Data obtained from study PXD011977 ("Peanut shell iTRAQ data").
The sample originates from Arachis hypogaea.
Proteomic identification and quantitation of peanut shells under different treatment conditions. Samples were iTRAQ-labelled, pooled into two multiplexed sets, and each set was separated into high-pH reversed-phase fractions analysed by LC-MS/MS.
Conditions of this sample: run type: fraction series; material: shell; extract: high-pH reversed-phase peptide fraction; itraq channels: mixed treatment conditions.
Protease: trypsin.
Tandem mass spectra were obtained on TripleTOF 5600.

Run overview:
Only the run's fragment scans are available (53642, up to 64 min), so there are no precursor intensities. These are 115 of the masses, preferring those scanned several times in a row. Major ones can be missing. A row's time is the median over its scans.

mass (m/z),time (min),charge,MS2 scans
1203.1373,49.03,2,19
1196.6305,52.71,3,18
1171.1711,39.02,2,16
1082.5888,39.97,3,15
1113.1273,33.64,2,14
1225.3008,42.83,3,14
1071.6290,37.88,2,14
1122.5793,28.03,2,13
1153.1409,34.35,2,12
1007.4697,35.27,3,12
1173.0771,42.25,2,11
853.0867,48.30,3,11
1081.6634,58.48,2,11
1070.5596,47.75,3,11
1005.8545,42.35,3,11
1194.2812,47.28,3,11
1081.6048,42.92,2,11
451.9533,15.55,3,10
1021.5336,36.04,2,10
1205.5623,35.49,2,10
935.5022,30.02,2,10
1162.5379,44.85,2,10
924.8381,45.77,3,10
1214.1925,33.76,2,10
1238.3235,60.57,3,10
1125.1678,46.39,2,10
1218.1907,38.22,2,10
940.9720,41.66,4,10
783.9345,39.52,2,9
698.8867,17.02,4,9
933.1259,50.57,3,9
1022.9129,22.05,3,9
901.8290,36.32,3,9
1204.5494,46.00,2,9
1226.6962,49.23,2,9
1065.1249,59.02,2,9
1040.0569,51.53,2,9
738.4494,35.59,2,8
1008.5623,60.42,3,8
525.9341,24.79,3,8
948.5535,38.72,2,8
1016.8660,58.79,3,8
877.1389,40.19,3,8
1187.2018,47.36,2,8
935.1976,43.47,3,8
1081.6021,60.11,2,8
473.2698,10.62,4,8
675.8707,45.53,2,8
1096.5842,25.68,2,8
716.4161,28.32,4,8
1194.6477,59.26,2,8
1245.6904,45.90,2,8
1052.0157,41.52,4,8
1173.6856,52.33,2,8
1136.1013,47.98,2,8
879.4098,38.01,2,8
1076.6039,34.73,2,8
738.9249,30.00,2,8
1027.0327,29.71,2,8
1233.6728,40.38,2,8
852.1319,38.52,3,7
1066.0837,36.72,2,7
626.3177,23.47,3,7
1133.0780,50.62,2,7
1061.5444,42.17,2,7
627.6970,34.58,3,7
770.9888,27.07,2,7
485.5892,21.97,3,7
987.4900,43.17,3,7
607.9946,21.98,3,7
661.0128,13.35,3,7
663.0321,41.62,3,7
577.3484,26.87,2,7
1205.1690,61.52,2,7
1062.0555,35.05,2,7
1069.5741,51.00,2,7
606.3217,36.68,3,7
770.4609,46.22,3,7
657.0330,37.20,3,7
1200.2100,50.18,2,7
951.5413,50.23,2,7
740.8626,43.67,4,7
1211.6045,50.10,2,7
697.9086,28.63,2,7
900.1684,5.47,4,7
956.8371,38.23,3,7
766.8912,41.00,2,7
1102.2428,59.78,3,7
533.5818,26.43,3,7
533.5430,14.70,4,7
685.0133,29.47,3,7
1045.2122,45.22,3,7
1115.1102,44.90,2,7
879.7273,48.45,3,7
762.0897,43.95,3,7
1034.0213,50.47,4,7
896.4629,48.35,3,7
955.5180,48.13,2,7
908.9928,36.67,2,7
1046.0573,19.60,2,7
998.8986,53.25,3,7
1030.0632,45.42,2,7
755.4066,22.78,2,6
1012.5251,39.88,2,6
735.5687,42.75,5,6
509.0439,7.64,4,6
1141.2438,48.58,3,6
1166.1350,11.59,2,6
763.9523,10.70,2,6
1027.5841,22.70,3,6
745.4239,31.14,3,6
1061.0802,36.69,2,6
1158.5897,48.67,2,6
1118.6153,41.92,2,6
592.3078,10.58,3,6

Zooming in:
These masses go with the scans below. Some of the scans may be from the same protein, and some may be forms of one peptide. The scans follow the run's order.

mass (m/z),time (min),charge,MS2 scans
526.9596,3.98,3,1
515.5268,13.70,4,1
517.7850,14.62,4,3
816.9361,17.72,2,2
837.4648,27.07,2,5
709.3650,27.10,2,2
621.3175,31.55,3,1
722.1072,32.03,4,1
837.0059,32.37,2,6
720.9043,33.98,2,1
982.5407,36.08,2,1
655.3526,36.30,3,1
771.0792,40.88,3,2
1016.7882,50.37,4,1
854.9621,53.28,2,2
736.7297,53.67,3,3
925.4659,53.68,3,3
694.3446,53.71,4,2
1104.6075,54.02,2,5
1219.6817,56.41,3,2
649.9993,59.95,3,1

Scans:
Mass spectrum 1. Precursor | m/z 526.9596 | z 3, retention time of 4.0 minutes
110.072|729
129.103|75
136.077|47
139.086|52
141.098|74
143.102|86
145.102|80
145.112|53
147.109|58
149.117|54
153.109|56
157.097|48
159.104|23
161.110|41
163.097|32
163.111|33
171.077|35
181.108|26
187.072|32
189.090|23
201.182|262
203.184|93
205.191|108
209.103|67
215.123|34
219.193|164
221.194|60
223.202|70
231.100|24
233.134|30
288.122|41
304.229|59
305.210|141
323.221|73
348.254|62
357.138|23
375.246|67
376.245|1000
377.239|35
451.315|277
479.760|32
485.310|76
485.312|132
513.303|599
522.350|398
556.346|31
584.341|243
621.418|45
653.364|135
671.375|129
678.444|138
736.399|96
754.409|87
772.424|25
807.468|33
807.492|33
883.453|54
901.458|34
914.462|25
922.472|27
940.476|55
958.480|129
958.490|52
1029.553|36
Matched peaks:
* 451.32 = y1
* 522.35 = y2
* 621.42 = y3
* 678.44 = y4
* 807.49 = y5
* 376.25 = b1
* 513.30 = b2
* 584.34 = b3
* 671.38 = b4
* 772.42 = b5
* 901.46 = b6
* 958.49 = b7
* 653.36 = b4-18
* 754.41 = b5-18
* 883.45 = b6-18
* 940.48 = b7-18
* 348.25 = a1
* 485.31 = a2
* 556.35 = a3
* 129.10 = int. GV-28
* 157.10 = int. GV
* 181.11 = int. HA-28
* 187.07 = int. EG
* 209.10 = int. HA
* 110.07 = immonium H
* 305.21 = intact tag
First choice: [iTRAQ8plex]-AHASTEGVAK[iTRAQ8plex]
Est. probability: 0.99
Alternatives: none found
Protein: Phosphoglycerate kinase (Ahy_B08g090732, A0A444Y0J8)

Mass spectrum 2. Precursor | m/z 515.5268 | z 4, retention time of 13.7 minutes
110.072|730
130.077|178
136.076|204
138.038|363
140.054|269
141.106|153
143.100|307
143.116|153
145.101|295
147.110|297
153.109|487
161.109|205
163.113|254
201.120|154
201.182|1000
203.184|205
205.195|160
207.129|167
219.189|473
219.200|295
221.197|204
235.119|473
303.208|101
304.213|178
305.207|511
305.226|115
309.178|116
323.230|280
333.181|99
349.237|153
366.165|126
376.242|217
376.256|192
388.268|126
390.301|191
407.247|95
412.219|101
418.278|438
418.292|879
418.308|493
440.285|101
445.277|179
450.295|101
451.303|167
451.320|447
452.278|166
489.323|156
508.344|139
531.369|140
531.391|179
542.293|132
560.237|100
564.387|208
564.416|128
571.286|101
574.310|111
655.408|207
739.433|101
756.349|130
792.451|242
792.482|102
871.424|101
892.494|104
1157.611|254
Matched peaks:
* 451.32 = y1
* 655.41 = y3
* 792.48 = y4
* 1157.61 = y7
* 418.29 = b1
* 531.39 = b2
* 390.30 = a1
* 110.07 = immonium H
First choice: [iTRAQ8plex]-IIADGQPHMHGFK[iTRAQ8plex]
Est. probability: 0.95
Alternatives: none found
Protein: Uricase (Ahy_B02g060932, A0A445AJQ0)

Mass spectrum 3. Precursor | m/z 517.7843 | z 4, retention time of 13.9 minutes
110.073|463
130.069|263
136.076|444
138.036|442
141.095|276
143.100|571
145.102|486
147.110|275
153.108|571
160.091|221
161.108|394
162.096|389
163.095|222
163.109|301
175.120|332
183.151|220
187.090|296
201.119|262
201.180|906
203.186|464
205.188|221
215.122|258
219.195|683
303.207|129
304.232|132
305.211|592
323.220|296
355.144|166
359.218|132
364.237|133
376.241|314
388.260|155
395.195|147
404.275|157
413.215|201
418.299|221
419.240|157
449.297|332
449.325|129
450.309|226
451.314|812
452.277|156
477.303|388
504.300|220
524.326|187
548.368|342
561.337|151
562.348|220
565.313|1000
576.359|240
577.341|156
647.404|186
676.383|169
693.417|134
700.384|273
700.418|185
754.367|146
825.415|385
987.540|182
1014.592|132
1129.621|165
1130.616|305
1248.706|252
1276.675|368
Matched peaks:
* 451.31 = y1
* 693.42 = y3
* 676.38 = y9(2+)
* 376.24 = b1
* 504.30 = b2
* 561.34 = b3
* 359.22 = b4(2+)
* 1014.59 = b7
* 1129.62 = b8
* 565.31 = b8(2+)
* 1276.68 = b9
* 562.35 = y2-17
* 700.42 = b4-17
* 305.21 = intact tag
First choice: [iTRAQ8plex]-AQGRPLSDFVNQK[iTRAQ8plex]
Est. probability: 0.99
Alternatives: none found
Protein: Malic enzyme (Ahy_B04g071946, A0A444ZM03)

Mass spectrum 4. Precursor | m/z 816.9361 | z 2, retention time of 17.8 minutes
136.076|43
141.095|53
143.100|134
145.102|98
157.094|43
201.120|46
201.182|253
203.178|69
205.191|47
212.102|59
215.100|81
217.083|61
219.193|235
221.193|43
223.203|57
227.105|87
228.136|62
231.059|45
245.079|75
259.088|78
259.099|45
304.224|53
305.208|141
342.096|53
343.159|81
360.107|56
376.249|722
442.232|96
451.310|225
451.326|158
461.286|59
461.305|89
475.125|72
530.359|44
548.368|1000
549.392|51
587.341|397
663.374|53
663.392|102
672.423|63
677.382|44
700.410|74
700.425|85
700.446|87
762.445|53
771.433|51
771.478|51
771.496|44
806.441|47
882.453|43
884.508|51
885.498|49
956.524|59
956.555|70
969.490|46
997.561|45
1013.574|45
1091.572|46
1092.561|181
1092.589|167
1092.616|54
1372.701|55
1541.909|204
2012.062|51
Matched peaks:
* 451.33 = y1
* 882.45 = y5
* 1092.59 = y7
* 215.10 = b2
* 442.23 = b4
First choice: VDLNVPLDDNSK[iTRAQ8plex]
Est. probability: 0.75
Alternatives: none found
Protein: Phosphoglycerate kinase (Ahy_B08g090732, A0A444Y0J8), if the peptide is right

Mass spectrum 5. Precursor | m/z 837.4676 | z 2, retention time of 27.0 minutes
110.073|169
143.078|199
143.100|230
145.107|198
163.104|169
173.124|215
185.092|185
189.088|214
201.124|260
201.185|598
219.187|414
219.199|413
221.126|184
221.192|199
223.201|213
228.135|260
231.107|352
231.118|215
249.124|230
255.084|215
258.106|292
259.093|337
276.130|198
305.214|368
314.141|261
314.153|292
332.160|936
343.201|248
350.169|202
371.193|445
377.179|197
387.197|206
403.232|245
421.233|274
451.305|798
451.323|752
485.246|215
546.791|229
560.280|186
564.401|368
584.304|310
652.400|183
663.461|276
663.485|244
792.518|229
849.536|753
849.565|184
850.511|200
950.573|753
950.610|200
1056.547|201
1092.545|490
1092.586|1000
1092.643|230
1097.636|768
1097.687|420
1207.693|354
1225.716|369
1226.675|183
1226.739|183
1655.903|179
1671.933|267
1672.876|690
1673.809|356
Matched peaks:
* 451.32 = y1
* 564.40 = y2
* 663.46 = y3
* 792.52 = y4
* 849.54 = y5
* 950.57 = y6
* 1097.64 = y7
* 1225.72 = y8
* 249.12 = b2
* 350.17 = b3
* 1207.69 = y8-18
* 332.16 = b3-18
* 560.28 = b5-17
* 1092.55 = b10-18
* 221.13 = a2
* 377.18 = int. QFT
* 305.21 = intact tag
First choice: FTTVQFTGEVLK[iTRAQ8plex]
Est. probability: 0.99
Alternatives: none found
Protein: Vacuolar proton pump subunit B (Ahy_A09g041904, A0A445BE58)

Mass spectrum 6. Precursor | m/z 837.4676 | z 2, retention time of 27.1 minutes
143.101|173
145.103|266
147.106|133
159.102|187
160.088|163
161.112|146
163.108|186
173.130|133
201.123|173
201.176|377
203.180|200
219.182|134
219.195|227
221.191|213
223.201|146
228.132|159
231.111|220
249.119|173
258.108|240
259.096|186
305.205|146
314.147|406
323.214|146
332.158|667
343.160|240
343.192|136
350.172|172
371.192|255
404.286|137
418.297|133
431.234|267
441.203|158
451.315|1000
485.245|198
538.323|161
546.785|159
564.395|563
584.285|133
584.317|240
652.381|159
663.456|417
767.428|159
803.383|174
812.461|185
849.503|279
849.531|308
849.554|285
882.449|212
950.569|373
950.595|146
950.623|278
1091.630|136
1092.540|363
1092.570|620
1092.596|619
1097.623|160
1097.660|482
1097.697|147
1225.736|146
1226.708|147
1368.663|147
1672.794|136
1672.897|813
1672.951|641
The same precursor as scan 5 and at about the same time. The peaks in common include scan 5's b2, b3, y1, y2, y5, y6 and y7.
Matched peaks:
* 451.32 = y1
* 564.40 = y2
* 849.53 = y5
* 950.60 = y6
* 1097.66 = y7
* 249.12 = b2
* 350.17 = b3
* 882.45 = b8
* 231.11 = b2-18
* 332.16 = b3-18
* 431.23 = b4-18
* 1092.54 = b10-18
First choice: FTTVQFTGEVLK[iTRAQ8plex]
Est. probability: 0.99
Alternatives: none found
Protein: Vacuolar proton pump subunit B (Ahy_A09g041904, A0A445BE58)

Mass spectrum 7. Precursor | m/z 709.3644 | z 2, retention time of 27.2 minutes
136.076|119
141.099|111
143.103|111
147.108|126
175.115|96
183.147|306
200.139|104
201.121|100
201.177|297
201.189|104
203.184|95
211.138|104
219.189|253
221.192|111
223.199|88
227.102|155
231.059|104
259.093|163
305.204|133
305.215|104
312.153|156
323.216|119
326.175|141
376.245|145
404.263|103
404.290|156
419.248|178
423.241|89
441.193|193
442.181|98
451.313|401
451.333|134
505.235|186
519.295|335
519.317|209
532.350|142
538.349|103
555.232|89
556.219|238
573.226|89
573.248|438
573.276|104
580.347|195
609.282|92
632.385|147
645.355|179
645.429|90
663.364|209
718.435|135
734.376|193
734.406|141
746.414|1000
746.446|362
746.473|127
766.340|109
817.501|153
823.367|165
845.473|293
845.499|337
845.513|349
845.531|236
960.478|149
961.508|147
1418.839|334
Matched peaks:
* 573.25 = y5
* 519.32 = b2
* 632.39 = b3
* 746.45 = b4
* 845.50 = b5
* 231.06 = y2-17
* 555.23 = y5-18
* 556.22 = y5-17
* 718.44 = a4
* 817.50 = a5
First choice: [iTRAQ8plex]-VDLNVPLDDN
Est. probability: 0.50
Alternatives: none found
Protein: Phosphoglycerate kinase (Ahy_B08g090732, A0A444Y0J8), if the peptide is right

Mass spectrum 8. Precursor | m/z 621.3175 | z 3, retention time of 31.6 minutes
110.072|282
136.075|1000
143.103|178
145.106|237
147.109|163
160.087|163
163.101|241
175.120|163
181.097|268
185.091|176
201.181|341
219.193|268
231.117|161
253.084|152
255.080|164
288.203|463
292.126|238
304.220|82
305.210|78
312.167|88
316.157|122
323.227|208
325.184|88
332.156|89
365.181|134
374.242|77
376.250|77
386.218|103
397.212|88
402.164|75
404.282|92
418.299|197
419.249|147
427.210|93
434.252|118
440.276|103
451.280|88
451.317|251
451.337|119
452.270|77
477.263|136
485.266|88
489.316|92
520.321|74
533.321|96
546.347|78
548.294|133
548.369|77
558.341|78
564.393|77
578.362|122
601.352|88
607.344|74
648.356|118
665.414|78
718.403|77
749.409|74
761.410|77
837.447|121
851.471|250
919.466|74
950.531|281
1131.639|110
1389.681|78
Matched peaks: none
First choice: unidentified

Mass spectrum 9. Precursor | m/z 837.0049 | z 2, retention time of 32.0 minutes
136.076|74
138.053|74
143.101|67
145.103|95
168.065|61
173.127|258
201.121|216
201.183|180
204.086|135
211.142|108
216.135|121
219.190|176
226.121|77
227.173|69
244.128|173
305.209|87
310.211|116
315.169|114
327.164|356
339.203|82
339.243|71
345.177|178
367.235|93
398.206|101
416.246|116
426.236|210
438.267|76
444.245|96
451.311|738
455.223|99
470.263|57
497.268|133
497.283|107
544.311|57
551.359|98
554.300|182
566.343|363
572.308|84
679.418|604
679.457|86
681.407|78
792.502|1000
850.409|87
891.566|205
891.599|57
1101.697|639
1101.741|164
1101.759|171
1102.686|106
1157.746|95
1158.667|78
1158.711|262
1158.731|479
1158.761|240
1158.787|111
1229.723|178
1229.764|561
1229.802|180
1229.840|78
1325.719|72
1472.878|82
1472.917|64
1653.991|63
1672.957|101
Matched peaks:
* 451.31 = y1
* 566.34 = y2
* 679.42 = y3
* 792.50 = y4
* 891.57 = y5
* 1101.70 = y7
* 551.36 = y7(2+)
* 1158.73 = y8
* 1229.76 = y9
* 1472.92 = y12
* 201.12 = b2
* 345.18 = b4
* 444.25 = b5
* 572.31 = b7
* 327.16 = b4-18
* 426.24 = b5-18
* 497.27 = b6-18
* 554.30 = b7-18
* 173.13 = a2
* 416.25 = a5
* 211.14 = int. PL
* 227.17 = int. IL
* 244.13 = int. VSG
* 310.21 = int. PLV
* 305.21 = intact tag
First choice: TVSGVAGPLVILDK[iTRAQ8plex]
Est. probability: 0.99
Alternatives: none found
Protein: Vacuolar proton pump subunit B (Ahy_A09g041904, A0A445BE58)

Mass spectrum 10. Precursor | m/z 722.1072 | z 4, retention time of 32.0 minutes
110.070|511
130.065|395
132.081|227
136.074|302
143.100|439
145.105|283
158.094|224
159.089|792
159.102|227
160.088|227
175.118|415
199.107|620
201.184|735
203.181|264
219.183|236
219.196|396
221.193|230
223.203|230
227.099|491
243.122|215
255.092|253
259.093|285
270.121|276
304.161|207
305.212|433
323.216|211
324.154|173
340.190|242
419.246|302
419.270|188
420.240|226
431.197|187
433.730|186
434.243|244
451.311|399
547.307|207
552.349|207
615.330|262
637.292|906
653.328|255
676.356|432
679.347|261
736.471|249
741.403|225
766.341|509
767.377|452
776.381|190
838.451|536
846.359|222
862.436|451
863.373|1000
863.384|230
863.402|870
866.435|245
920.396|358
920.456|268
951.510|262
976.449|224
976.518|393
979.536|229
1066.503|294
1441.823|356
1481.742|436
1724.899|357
Matched peaks:
* 175.12 = y1
* 304.16 = y2
* 637.29 = y5
* 766.34 = y6
* 863.38 = y7
* 547.31 = b2
* 676.36 = b3
* 1481.74 = b7
* 741.40 = b7(2+)
* 862.44 = b9(2+)
* 158.09 = y1-17
* 846.36 = y7-17
* 159.09 = immonium W
* 305.21 = intact tag
First choice: [iTRAQ8plex]-NQEEDEK[iTRAQ8plex]LEWLPEGFEER
Est. probability: 0.99
Alternatives: none found
Protein: Glycosyltransferase (Ahy_A03g014487, A0A445DY27)

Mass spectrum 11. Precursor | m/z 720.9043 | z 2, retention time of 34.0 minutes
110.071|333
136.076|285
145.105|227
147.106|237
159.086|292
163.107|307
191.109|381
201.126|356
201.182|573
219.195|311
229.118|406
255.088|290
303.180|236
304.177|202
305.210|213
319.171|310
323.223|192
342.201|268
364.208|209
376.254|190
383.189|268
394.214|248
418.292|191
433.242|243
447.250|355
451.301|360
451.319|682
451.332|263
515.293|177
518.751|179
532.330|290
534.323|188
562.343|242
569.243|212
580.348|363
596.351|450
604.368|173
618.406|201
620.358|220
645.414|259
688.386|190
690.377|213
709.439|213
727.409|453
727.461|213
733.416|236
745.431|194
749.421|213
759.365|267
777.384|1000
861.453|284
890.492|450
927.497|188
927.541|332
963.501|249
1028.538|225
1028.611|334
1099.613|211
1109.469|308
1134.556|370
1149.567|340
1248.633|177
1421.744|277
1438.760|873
Matched peaks:
* 451.32 = y1
* 927.54 = y5
* 1028.61 = y6
* 1099.61 = y7
* 229.12 = b2
* 342.20 = b3
* 562.34 = y2-18
* 201.13 = a2
* 305.21 = intact tag
First choice: LDLATSLFEK[iTRAQ8plex]
Est. probability: 0.70
Alternatives: none found
Protein: Phosphoglycerate kinase (Ahy_B08g090732, A0A444Y0J8), if the peptide is right

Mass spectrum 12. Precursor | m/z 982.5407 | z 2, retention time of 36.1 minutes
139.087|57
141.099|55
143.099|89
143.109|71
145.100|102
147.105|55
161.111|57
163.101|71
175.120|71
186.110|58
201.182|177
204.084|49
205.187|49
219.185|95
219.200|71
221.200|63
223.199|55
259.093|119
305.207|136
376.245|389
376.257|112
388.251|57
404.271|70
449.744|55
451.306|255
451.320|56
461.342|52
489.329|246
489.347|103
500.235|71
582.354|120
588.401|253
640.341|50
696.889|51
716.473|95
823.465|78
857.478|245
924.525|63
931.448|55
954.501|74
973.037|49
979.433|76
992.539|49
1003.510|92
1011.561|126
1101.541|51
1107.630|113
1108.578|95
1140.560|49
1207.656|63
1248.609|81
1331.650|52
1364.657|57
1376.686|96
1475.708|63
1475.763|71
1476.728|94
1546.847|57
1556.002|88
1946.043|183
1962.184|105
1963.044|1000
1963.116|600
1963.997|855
Matched peaks:
* 451.32 = y1
* 582.35 = y2
* 857.48 = y4
* 1101.54 = y6
* 1248.61 = y7
* 1376.69 = y8
* 1475.76 = y9
* 376.25 = b1
* 489.33 = b2
* 588.40 = b3
* 716.47 = b4
* 954.50 = y5-18
* 461.34 = a2
First choice: [iTRAQ8plex]-AIVQFEDFQMK[iTRAQ8plex]
Est. probability: 0.99
Alternatives: none found
Protein: Malic enzyme (Ahy_B04g071946, A0A444ZM03)

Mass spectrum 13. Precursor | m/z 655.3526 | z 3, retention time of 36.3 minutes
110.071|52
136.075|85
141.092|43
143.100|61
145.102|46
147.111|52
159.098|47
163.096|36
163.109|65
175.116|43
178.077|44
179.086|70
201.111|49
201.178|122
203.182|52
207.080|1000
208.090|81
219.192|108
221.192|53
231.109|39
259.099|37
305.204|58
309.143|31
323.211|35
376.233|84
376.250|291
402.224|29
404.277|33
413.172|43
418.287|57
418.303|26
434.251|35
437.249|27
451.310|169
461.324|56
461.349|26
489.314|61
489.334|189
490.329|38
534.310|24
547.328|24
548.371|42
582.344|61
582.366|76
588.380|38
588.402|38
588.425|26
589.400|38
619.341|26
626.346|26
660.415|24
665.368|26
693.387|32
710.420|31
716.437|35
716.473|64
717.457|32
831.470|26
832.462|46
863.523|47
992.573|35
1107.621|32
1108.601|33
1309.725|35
Same neutral mass as scan 12, in a different charge state and at about the same time. The peaks in common include that scan's b1, b2, b3, b4, y1 and y2.
Matched peaks:
* 451.31 = y1
* 582.37 = y2
* 710.42 = y3
* 376.25 = b1
* 489.33 = b2
* 588.40 = b3
* 716.47 = b4
* 863.52 = b5
* 992.57 = b6
* 1107.62 = b7
* 693.39 = y3-17
First choice: [iTRAQ8plex]-AIVQFEDFQMK[iTRAQ8plex]
Est. probability: 0.99
Alternatives: none found
Protein: Malic enzyme (Ahy_B04g071946, A0A444ZM03)

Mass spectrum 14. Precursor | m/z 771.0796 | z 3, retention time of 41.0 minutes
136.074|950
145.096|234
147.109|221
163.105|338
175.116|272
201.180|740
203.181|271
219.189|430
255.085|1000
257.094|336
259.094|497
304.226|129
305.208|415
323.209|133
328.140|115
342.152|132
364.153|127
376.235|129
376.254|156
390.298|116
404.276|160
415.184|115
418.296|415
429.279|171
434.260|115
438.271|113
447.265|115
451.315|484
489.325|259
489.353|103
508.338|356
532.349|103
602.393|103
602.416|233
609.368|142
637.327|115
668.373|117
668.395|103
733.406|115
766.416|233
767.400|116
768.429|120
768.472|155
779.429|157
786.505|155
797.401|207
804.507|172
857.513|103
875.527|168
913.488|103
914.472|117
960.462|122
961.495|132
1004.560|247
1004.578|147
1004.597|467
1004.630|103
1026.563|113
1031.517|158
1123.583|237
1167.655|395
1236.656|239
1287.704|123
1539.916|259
Matched peaks:
* 451.32 = y1
* 508.34 = y2
* 668.37 = y3
* 797.40 = y4
* 960.46 = y5
* 1031.52 = y6
* 418.30 = b1
* 489.33 = b2
* 602.42 = b3
* 804.51 = b5
* 1004.60 = b7
* 1167.66 = b8
* 786.51 = b5-18
* 390.30 = a1
* 136.07 = immonium Y
First choice: [iTRAQ8plex]-IALTTAEYLAYEC[Carbamidomethyl]GK[iTRAQ8plex]
Est. probability: 0.99
Alternatives: none found
Protein: Vacuolar proton pump subunit B (Ahy_A09g041904, A0A445BE58)

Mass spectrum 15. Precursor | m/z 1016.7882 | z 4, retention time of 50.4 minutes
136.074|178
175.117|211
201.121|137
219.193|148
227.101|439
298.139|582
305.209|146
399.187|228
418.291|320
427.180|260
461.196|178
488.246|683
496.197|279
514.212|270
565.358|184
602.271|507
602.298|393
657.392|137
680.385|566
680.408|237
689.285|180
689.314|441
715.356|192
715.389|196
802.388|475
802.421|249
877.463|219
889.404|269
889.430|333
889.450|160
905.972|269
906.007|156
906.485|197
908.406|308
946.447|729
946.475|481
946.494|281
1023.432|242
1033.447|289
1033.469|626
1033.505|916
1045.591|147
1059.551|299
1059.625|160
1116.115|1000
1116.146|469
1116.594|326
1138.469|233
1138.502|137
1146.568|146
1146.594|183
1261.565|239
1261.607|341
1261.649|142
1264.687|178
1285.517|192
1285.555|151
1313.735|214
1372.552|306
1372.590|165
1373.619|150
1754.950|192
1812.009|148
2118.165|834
Matched peaks:
* 175.12 = y1
* 488.25 = y4
* 602.30 = y5
* 715.36 = y6
* 802.42 = y7
* 889.43 = y8
* 946.45 = y9
* 1033.51 = y10
* 1146.57 = y11
* 1261.61 = y12
* 418.29 = b1
* 565.36 = b2
* 680.39 = b3
* 1313.74 = b7
* 657.39 = b7(2+)
* 298.14 = int. PEA
* 689.31 = int. PEAYLD
* 136.07 = immonium Y
* 305.21 = intact tag
First choice: [iTRAQ8plex]-IFN[Deamidated]GSGK[iTRAQ8plex]PIDNGPPILPEAYLDISGSSINPSER
Est. probability: 0.90
Alternatives: none found
Protein: Vacuolar proton pump subunit B (Ahy_A09g041904, A0A445BE58)

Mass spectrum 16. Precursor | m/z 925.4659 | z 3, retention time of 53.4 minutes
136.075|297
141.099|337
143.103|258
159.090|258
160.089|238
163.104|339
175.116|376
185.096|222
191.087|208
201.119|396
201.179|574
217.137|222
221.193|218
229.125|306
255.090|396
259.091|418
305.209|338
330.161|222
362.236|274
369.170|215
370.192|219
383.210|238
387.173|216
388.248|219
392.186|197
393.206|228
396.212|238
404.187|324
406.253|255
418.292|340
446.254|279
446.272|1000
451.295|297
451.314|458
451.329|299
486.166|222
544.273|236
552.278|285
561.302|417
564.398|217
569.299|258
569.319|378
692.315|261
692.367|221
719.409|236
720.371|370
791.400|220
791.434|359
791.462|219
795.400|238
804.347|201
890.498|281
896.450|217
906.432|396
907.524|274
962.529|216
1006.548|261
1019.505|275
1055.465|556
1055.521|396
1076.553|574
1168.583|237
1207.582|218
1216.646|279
Matched peaks:
* 175.12 = y1
* 446.27 = y4
* 561.30 = y5
* 791.40 = y7
* 396.21 = y7(2+)
* 906.43 = y8
* 1019.51 = y9
* 1207.58 = y11
* 406.25 = b1
* 569.32 = b2
* 1055.52 = b6
* 1168.58 = b7
* 229.13 = y2-17
* 544.27 = y5-17
* 552.28 = y10-17(2+)
* 795.40 = y15-17(2+)
* 136.08 = immonium Y
* 305.21 = intact tag
First choice: [iTRAQ8plex]-TYPEEMIQTGISTIDVMN[Deamidated]SIAR
Est. probability: 0.98
Alternatives: none found
Protein: Vacuolar proton pump subunit B (Ahy_A09g041904, A0A445BE58)

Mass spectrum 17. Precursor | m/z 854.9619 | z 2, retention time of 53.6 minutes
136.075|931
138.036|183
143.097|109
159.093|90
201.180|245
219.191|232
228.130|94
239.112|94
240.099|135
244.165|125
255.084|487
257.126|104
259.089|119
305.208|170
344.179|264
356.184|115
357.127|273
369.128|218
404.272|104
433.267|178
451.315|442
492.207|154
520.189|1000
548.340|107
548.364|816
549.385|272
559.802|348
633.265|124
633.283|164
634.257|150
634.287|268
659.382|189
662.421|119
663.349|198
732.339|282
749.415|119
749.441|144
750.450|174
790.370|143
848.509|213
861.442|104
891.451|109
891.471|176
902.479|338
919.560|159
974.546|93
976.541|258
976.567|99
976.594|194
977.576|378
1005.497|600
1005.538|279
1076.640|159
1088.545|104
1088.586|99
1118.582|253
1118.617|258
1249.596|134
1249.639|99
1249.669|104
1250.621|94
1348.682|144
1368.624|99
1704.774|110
Matched peaks:
* 451.32 = y1
* 548.36 = y2
* 662.42 = y3
* 749.44 = y4
* 848.51 = y5
* 919.56 = y6
* 976.57 = y7
* 861.44 = b8
* 228.13 = int. VGA
* 136.08 = immonium Y
* 305.21 = intact tag
First choice: ELDYLVGAVSNPK[iTRAQ8plex]
Est. probability: 0.99
Alternatives: none found
Protein: Phosphoglycerate kinase (Ahy_B08g090732, A0A444Y0J8)

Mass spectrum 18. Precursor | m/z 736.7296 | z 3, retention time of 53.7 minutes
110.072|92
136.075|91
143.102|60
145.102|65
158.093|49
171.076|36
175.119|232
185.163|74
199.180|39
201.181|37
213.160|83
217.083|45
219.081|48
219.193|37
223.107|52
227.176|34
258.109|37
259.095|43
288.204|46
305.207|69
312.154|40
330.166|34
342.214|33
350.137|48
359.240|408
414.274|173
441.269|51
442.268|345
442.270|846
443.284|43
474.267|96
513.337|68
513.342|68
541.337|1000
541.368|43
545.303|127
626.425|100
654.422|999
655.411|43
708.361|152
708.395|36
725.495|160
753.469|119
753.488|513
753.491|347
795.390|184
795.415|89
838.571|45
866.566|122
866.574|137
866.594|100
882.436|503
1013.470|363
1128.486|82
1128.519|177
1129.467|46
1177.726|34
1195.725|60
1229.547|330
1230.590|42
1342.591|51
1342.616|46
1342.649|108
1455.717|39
Matched peaks:
* 175.12 = y1
* 288.20 = y2
* 359.24 = y3
* 474.27 = y4
* 545.30 = y5
* 708.36 = y6
* 795.39 = y7
* 882.44 = y8
* 1013.47 = y9
* 1128.49 = y10
* 1229.55 = y11
* 1342.62 = y12
* 1455.72 = y13
* 442.27 = b1
* 541.34 = b2
* 654.42 = b3
* 753.49 = b4
* 866.57 = b5
* 1195.73 = b8
* 158.09 = y1-17
* 342.21 = y3-17
* 1177.73 = b8-18
* 414.27 = a1
* 513.34 = a2
* 626.43 = a3
* 725.50 = a4
* 185.16 = int. VL-28
* 199.18 = int. IL-28
* 213.16 = int. VL
* 217.08 = int. TD
* 219.08 = int. MS
* 227.18 = int. IL
* 258.11 = int. ADA
* 312.15 = int. LTD-18
* 330.17 = int. LTD
* 110.07 = immonium H
* 136.08 = immonium Y
First choice: [iTRAQ8plex]-HVLVILTDMSSYADALR
Est. probability: 0.99
Alternatives: none found
Protein: Vacuolar proton pump subunit B (Ahy_A09g041904, A0A445BE58)

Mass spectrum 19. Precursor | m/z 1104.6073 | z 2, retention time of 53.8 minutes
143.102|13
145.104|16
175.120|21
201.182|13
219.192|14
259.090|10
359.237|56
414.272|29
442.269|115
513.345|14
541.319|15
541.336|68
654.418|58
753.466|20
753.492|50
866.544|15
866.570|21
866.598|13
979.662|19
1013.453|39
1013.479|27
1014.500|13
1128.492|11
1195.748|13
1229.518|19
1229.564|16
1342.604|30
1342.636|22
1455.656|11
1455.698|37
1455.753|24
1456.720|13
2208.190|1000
The same neutral mass as scan 18, in a different charge state and at about the same time. Recurring here: that scan's b8, y1, y3, y9, y10, y11, y12 and y13.
Matched peaks:
* 175.12 = y1
* 359.24 = y3
* 1013.48 = y9
* 1128.49 = y10
* 1229.56 = y11
* 1342.64 = y12
* 1455.70 = y13
* 442.27 = b1
* 541.34 = b2
* 654.42 = b3
* 753.49 = b4
* 866.57 = b5
* 979.66 = b6
* 1195.75 = b8
* 414.27 = a1
* 513.35 = a2
* 2208.19 = precursor
First choice: [iTRAQ8plex]-HVLVILTDMSSYADALR
Est. probability: 0.99
Alternatives: none found
Protein: Vacuolar proton pump subunit B (Ahy_A09g041904, A0A445BE58)

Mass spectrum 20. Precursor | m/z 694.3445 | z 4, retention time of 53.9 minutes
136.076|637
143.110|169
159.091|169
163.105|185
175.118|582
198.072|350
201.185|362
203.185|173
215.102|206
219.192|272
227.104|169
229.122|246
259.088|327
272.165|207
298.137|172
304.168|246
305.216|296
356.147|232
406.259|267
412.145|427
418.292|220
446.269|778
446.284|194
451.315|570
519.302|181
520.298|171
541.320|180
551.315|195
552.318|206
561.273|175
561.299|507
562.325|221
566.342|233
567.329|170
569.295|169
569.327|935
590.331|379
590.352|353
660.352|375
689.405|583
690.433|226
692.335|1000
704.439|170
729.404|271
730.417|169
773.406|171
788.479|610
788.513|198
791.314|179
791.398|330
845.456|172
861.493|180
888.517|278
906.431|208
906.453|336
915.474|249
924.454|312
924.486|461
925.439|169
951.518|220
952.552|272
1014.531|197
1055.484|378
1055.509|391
The same neutral mass as scan 16, in a different charge state and at about the same time. Shared peaks include that scan's b1, b2, b6, y1, y4, y5, y7 and y8.
Matched peaks:
* 175.12 = y1
* 446.27 = y4
* 561.30 = y5
* 692.34 = y6
* 791.40 = y7
* 906.43 = y8
* 406.26 = b1
* 569.33 = b2
* 924.45 = b5
* 1055.51 = b6
* 773.41 = y7-18
* 551.32 = b2-18
* 906.45 = b5-18
* 541.32 = a2
* 356.15 = int. PEE
* 136.08 = immonium Y
First choice: [iTRAQ8plex]-TYPEEMIQTGISTIDVMN[Deamidated]SIAR
Est. probability: 0.90
Alternatives: none found
Protein: Vacuolar proton pump subunit B (Ahy_A09g041904, A0A445BE58)

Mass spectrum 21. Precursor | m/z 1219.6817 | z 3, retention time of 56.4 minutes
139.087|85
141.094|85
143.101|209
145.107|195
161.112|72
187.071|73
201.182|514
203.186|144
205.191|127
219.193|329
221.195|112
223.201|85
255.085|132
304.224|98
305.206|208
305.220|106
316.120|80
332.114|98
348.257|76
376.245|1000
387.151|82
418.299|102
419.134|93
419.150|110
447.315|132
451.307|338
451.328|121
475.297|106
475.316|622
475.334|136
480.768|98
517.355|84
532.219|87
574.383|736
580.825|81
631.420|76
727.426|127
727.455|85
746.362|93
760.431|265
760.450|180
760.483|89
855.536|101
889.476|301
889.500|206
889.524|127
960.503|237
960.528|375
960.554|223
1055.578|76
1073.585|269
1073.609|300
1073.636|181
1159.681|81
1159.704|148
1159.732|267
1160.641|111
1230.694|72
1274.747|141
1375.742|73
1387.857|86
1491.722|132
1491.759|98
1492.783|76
Matched peaks:
* 727.43 = y3
* 1159.73 = y4
* 1274.75 = y5
* 1387.86 = y6
* 376.25 = b1
* 475.32 = b2
* 574.38 = b3
* 631.42 = b4
* 760.45 = b5
* 889.50 = b6
* 960.53 = b7
* 1073.61 = b8
* 1160.64 = b9
* 1491.76 = b12
* 1375.74 = y18-18(2+)
* 348.26 = a1
* 447.32 = a2
* 187.07 = int. GE
* 387.15 = int. GEEA
First choice: [iTRAQ8plex]-AVVGEEALSSEDLLYLEFLDK[iTRAQ8plex]FEK[iTRAQ8plex]
Est. probability: 0.99
Alternatives: none found
Protein: a variant or close relative of Vacuolar proton pump subunit B (Ahy_A09g041904, A0A445BE58)

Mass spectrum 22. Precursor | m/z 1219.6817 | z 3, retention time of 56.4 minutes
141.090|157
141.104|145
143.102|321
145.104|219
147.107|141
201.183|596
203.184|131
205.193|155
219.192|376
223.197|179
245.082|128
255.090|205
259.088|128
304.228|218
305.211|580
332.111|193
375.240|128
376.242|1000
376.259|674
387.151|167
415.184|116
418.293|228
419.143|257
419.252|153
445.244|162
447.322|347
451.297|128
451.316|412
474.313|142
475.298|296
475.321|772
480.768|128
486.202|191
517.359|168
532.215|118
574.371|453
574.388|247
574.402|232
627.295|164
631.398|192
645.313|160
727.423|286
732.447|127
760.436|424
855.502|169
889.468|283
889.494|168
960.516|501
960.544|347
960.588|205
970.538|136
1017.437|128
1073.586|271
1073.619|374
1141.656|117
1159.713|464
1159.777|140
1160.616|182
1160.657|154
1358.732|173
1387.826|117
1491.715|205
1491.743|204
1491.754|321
Same precursor as scan 21 and at about the same time. Recurring here: scan 21's b5, b6, b7, b8, b9, b12, y3 and y4.
Matched peaks:
* 451.32 = y1
* 727.42 = y3
* 1159.71 = y4
* 1387.83 = y6
* 970.54 = y10(2+)
* 475.32 = b2
* 574.39 = b3
* 631.40 = b4
* 760.44 = b5
* 889.49 = b6
* 960.54 = b7
* 1073.62 = b8
* 1160.66 = b9
* 1491.74 = b12
* 1358.73 = b11-18
* 447.32 = a2
* 387.15 = int. GEEA
* 415.18 = int. VGEE
* 305.21 = intact tag
First choice: [iTRAQ8plex]-AVVGEEALSSEDLLYLEFLDK[iTRAQ8plex]FEK[iTRAQ8plex]
Est. probability: 0.99
Alternatives: none found
Protein: a variant or close relative of Vacuolar proton pump subunit B (Ahy_A09g041904, A0A445BE58)

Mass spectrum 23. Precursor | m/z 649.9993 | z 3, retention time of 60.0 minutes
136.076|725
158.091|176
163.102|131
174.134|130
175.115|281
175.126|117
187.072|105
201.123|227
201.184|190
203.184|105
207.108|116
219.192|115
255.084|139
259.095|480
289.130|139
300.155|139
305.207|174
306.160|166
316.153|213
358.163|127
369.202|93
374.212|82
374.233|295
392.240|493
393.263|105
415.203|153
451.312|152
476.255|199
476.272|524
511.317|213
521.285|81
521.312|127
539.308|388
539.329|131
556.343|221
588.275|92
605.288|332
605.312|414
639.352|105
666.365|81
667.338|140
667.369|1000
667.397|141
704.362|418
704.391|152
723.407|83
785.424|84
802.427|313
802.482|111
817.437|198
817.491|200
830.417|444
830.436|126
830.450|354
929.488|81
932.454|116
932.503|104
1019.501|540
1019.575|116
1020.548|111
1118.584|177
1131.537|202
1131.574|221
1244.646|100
Matched peaks:
* 306.16 = y2
* 476.27 = y4
* 605.31 = y5
* 932.50 = y8
* 1019.50 = y9
* 1118.58 = y10
* 392.24 = b1
* 539.31 = b2
* 667.37 = b3
* 830.44 = b4
* 929.49 = b5
* 1131.57 = b7
* 1244.65 = b8
* 158.09 = y1-17
* 289.13 = y2-17
* 588.28 = y5-17
* 521.31 = b2-18
* 511.32 = a2
* 187.07 = int. EG
* 300.16 = int. EGL
* 136.08 = immonium Y
First choice: [iTRAQ8plex]-SFQYVSDLVEGLMR
Est. probability: 0.99
Alternatives: none found
Protein: UDP-glucuronate decarboxylase (Ahy_A02g005030, A0A445E5X8)

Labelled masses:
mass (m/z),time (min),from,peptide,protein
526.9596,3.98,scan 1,[iTRAQ8plex]-AHASTEGVAK[iTRAQ8plex],Phosphoglycerate kinase (A0A444Y0J8)
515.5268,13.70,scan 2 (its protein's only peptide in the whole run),[iTRAQ8plex]-IIADGQPHMHGFK[iTRAQ8plex],Uricase (A0A445AJQ0) (rests on one peptide)
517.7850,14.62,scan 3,[iTRAQ8plex]-AQGRPLSDFVNQK[iTRAQ8plex],Malic enzyme (A0A444ZM03)
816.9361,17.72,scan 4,VDLNVPLDDNSK[iTRAQ8plex] (uncertain),"Phosphoglycerate kinase (A0A444Y0J8), if the peptide is right"
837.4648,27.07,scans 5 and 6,FTTVQFTGEVLK[iTRAQ8plex],Vacuolar proton pump subunit B (A0A445BE58)
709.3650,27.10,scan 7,[iTRAQ8plex]-VDLNVPLDDN (only a guess),"Phosphoglycerate kinase (A0A444Y0J8), if the peptide is right"
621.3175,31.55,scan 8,not assigned,-
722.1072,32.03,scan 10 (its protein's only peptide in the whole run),[iTRAQ8plex]-NQEEDEK[iTRAQ8plex]LEWLPEGFEER,Glycosyltransferase (A0A445DY27) (rests on one peptide)
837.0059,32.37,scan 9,TVSGVAGPLVILDK[iTRAQ8plex],Vacuolar proton pump subunit B (A0A445BE58)
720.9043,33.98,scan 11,LDLATSLFEK[iTRAQ8plex] (uncertain),"Phosphoglycerate kinase (A0A444Y0J8), if the peptide is right"
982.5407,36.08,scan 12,[iTRAQ8plex]-AIVQFEDFQMK[iTRAQ8plex],Malic enzyme (A0A444ZM03)
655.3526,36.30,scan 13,[iTRAQ8plex]-AIVQFEDFQMK[iTRAQ8plex],Malic enzyme (A0A444ZM03)
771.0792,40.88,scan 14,[iTRAQ8plex]-IALTTAEYLAYEC[Carbamidomethyl]GK[iTRAQ8plex],Vacuolar proton pump subunit B (A0A445BE58)
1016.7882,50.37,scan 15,[iTRAQ8plex]-IFN[Deamidated]GSGK[iTRAQ8plex]PIDNGPPILPEAYLDISGSSINPSER,Vacuolar proton pump subunit B (A0A445BE58)
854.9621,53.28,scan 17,ELDYLVGAVSNPK[iTRAQ8plex],Phosphoglycerate kinase (A0A444Y0J8)
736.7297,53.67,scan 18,[iTRAQ8plex]-HVLVILTDMSSYADALR,Vacuolar proton pump subunit B (A0A445BE58)
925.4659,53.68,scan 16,[iTRAQ8plex]-TYPEEMIQTGISTIDVMN[Deamidated]SIAR,Vacuolar proton pump subunit B (A0A445BE58)
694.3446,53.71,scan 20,[iTRAQ8plex]-TYPEEMIQTGISTIDVMN[Deamidated]SIAR,Vacuolar proton pump subunit B (A0A445BE58)
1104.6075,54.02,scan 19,[iTRAQ8plex]-HVLVILTDMSSYADALR,Vacuolar proton pump subunit B (A0A445BE58)
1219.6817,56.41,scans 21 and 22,[iTRAQ8plex]-AVVGEEALSSEDLLYLEFLDK[iTRAQ8plex]FEK[iTRAQ8plex],a variant or close relative of Vacuolar proton pump subunit B (A0A445BE58)
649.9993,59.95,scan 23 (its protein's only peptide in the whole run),[iTRAQ8plex]-SFQYVSDLVEGLMR,UDP-glucuronate decarboxylase (A0A445E5X8) (rests on one peptide)

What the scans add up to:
- Scans 1 and 17: 2 peptides of Phosphoglycerate kinase (Ahy_B08g090732, A0A444Y0J8). These scans cover residues 156-165 and 179-191 of its 428 residues. Scans 4, 7 and 11 may belong here too.
- Scans 3, 12 and 13: 2 peptides of Malic enzyme (Ahy_B04g071946, A0A444ZM03). These scans cover residues 341-351 and 388-400 of its 930 residues.
- Scans 5, 6, 9, 14, 15, 16, 18, 19, 20, 21 and 22: 7 peptides of Vacuolar proton pump subunit B (Ahy_A09g041904, A0A445BE58) or of its close relatives.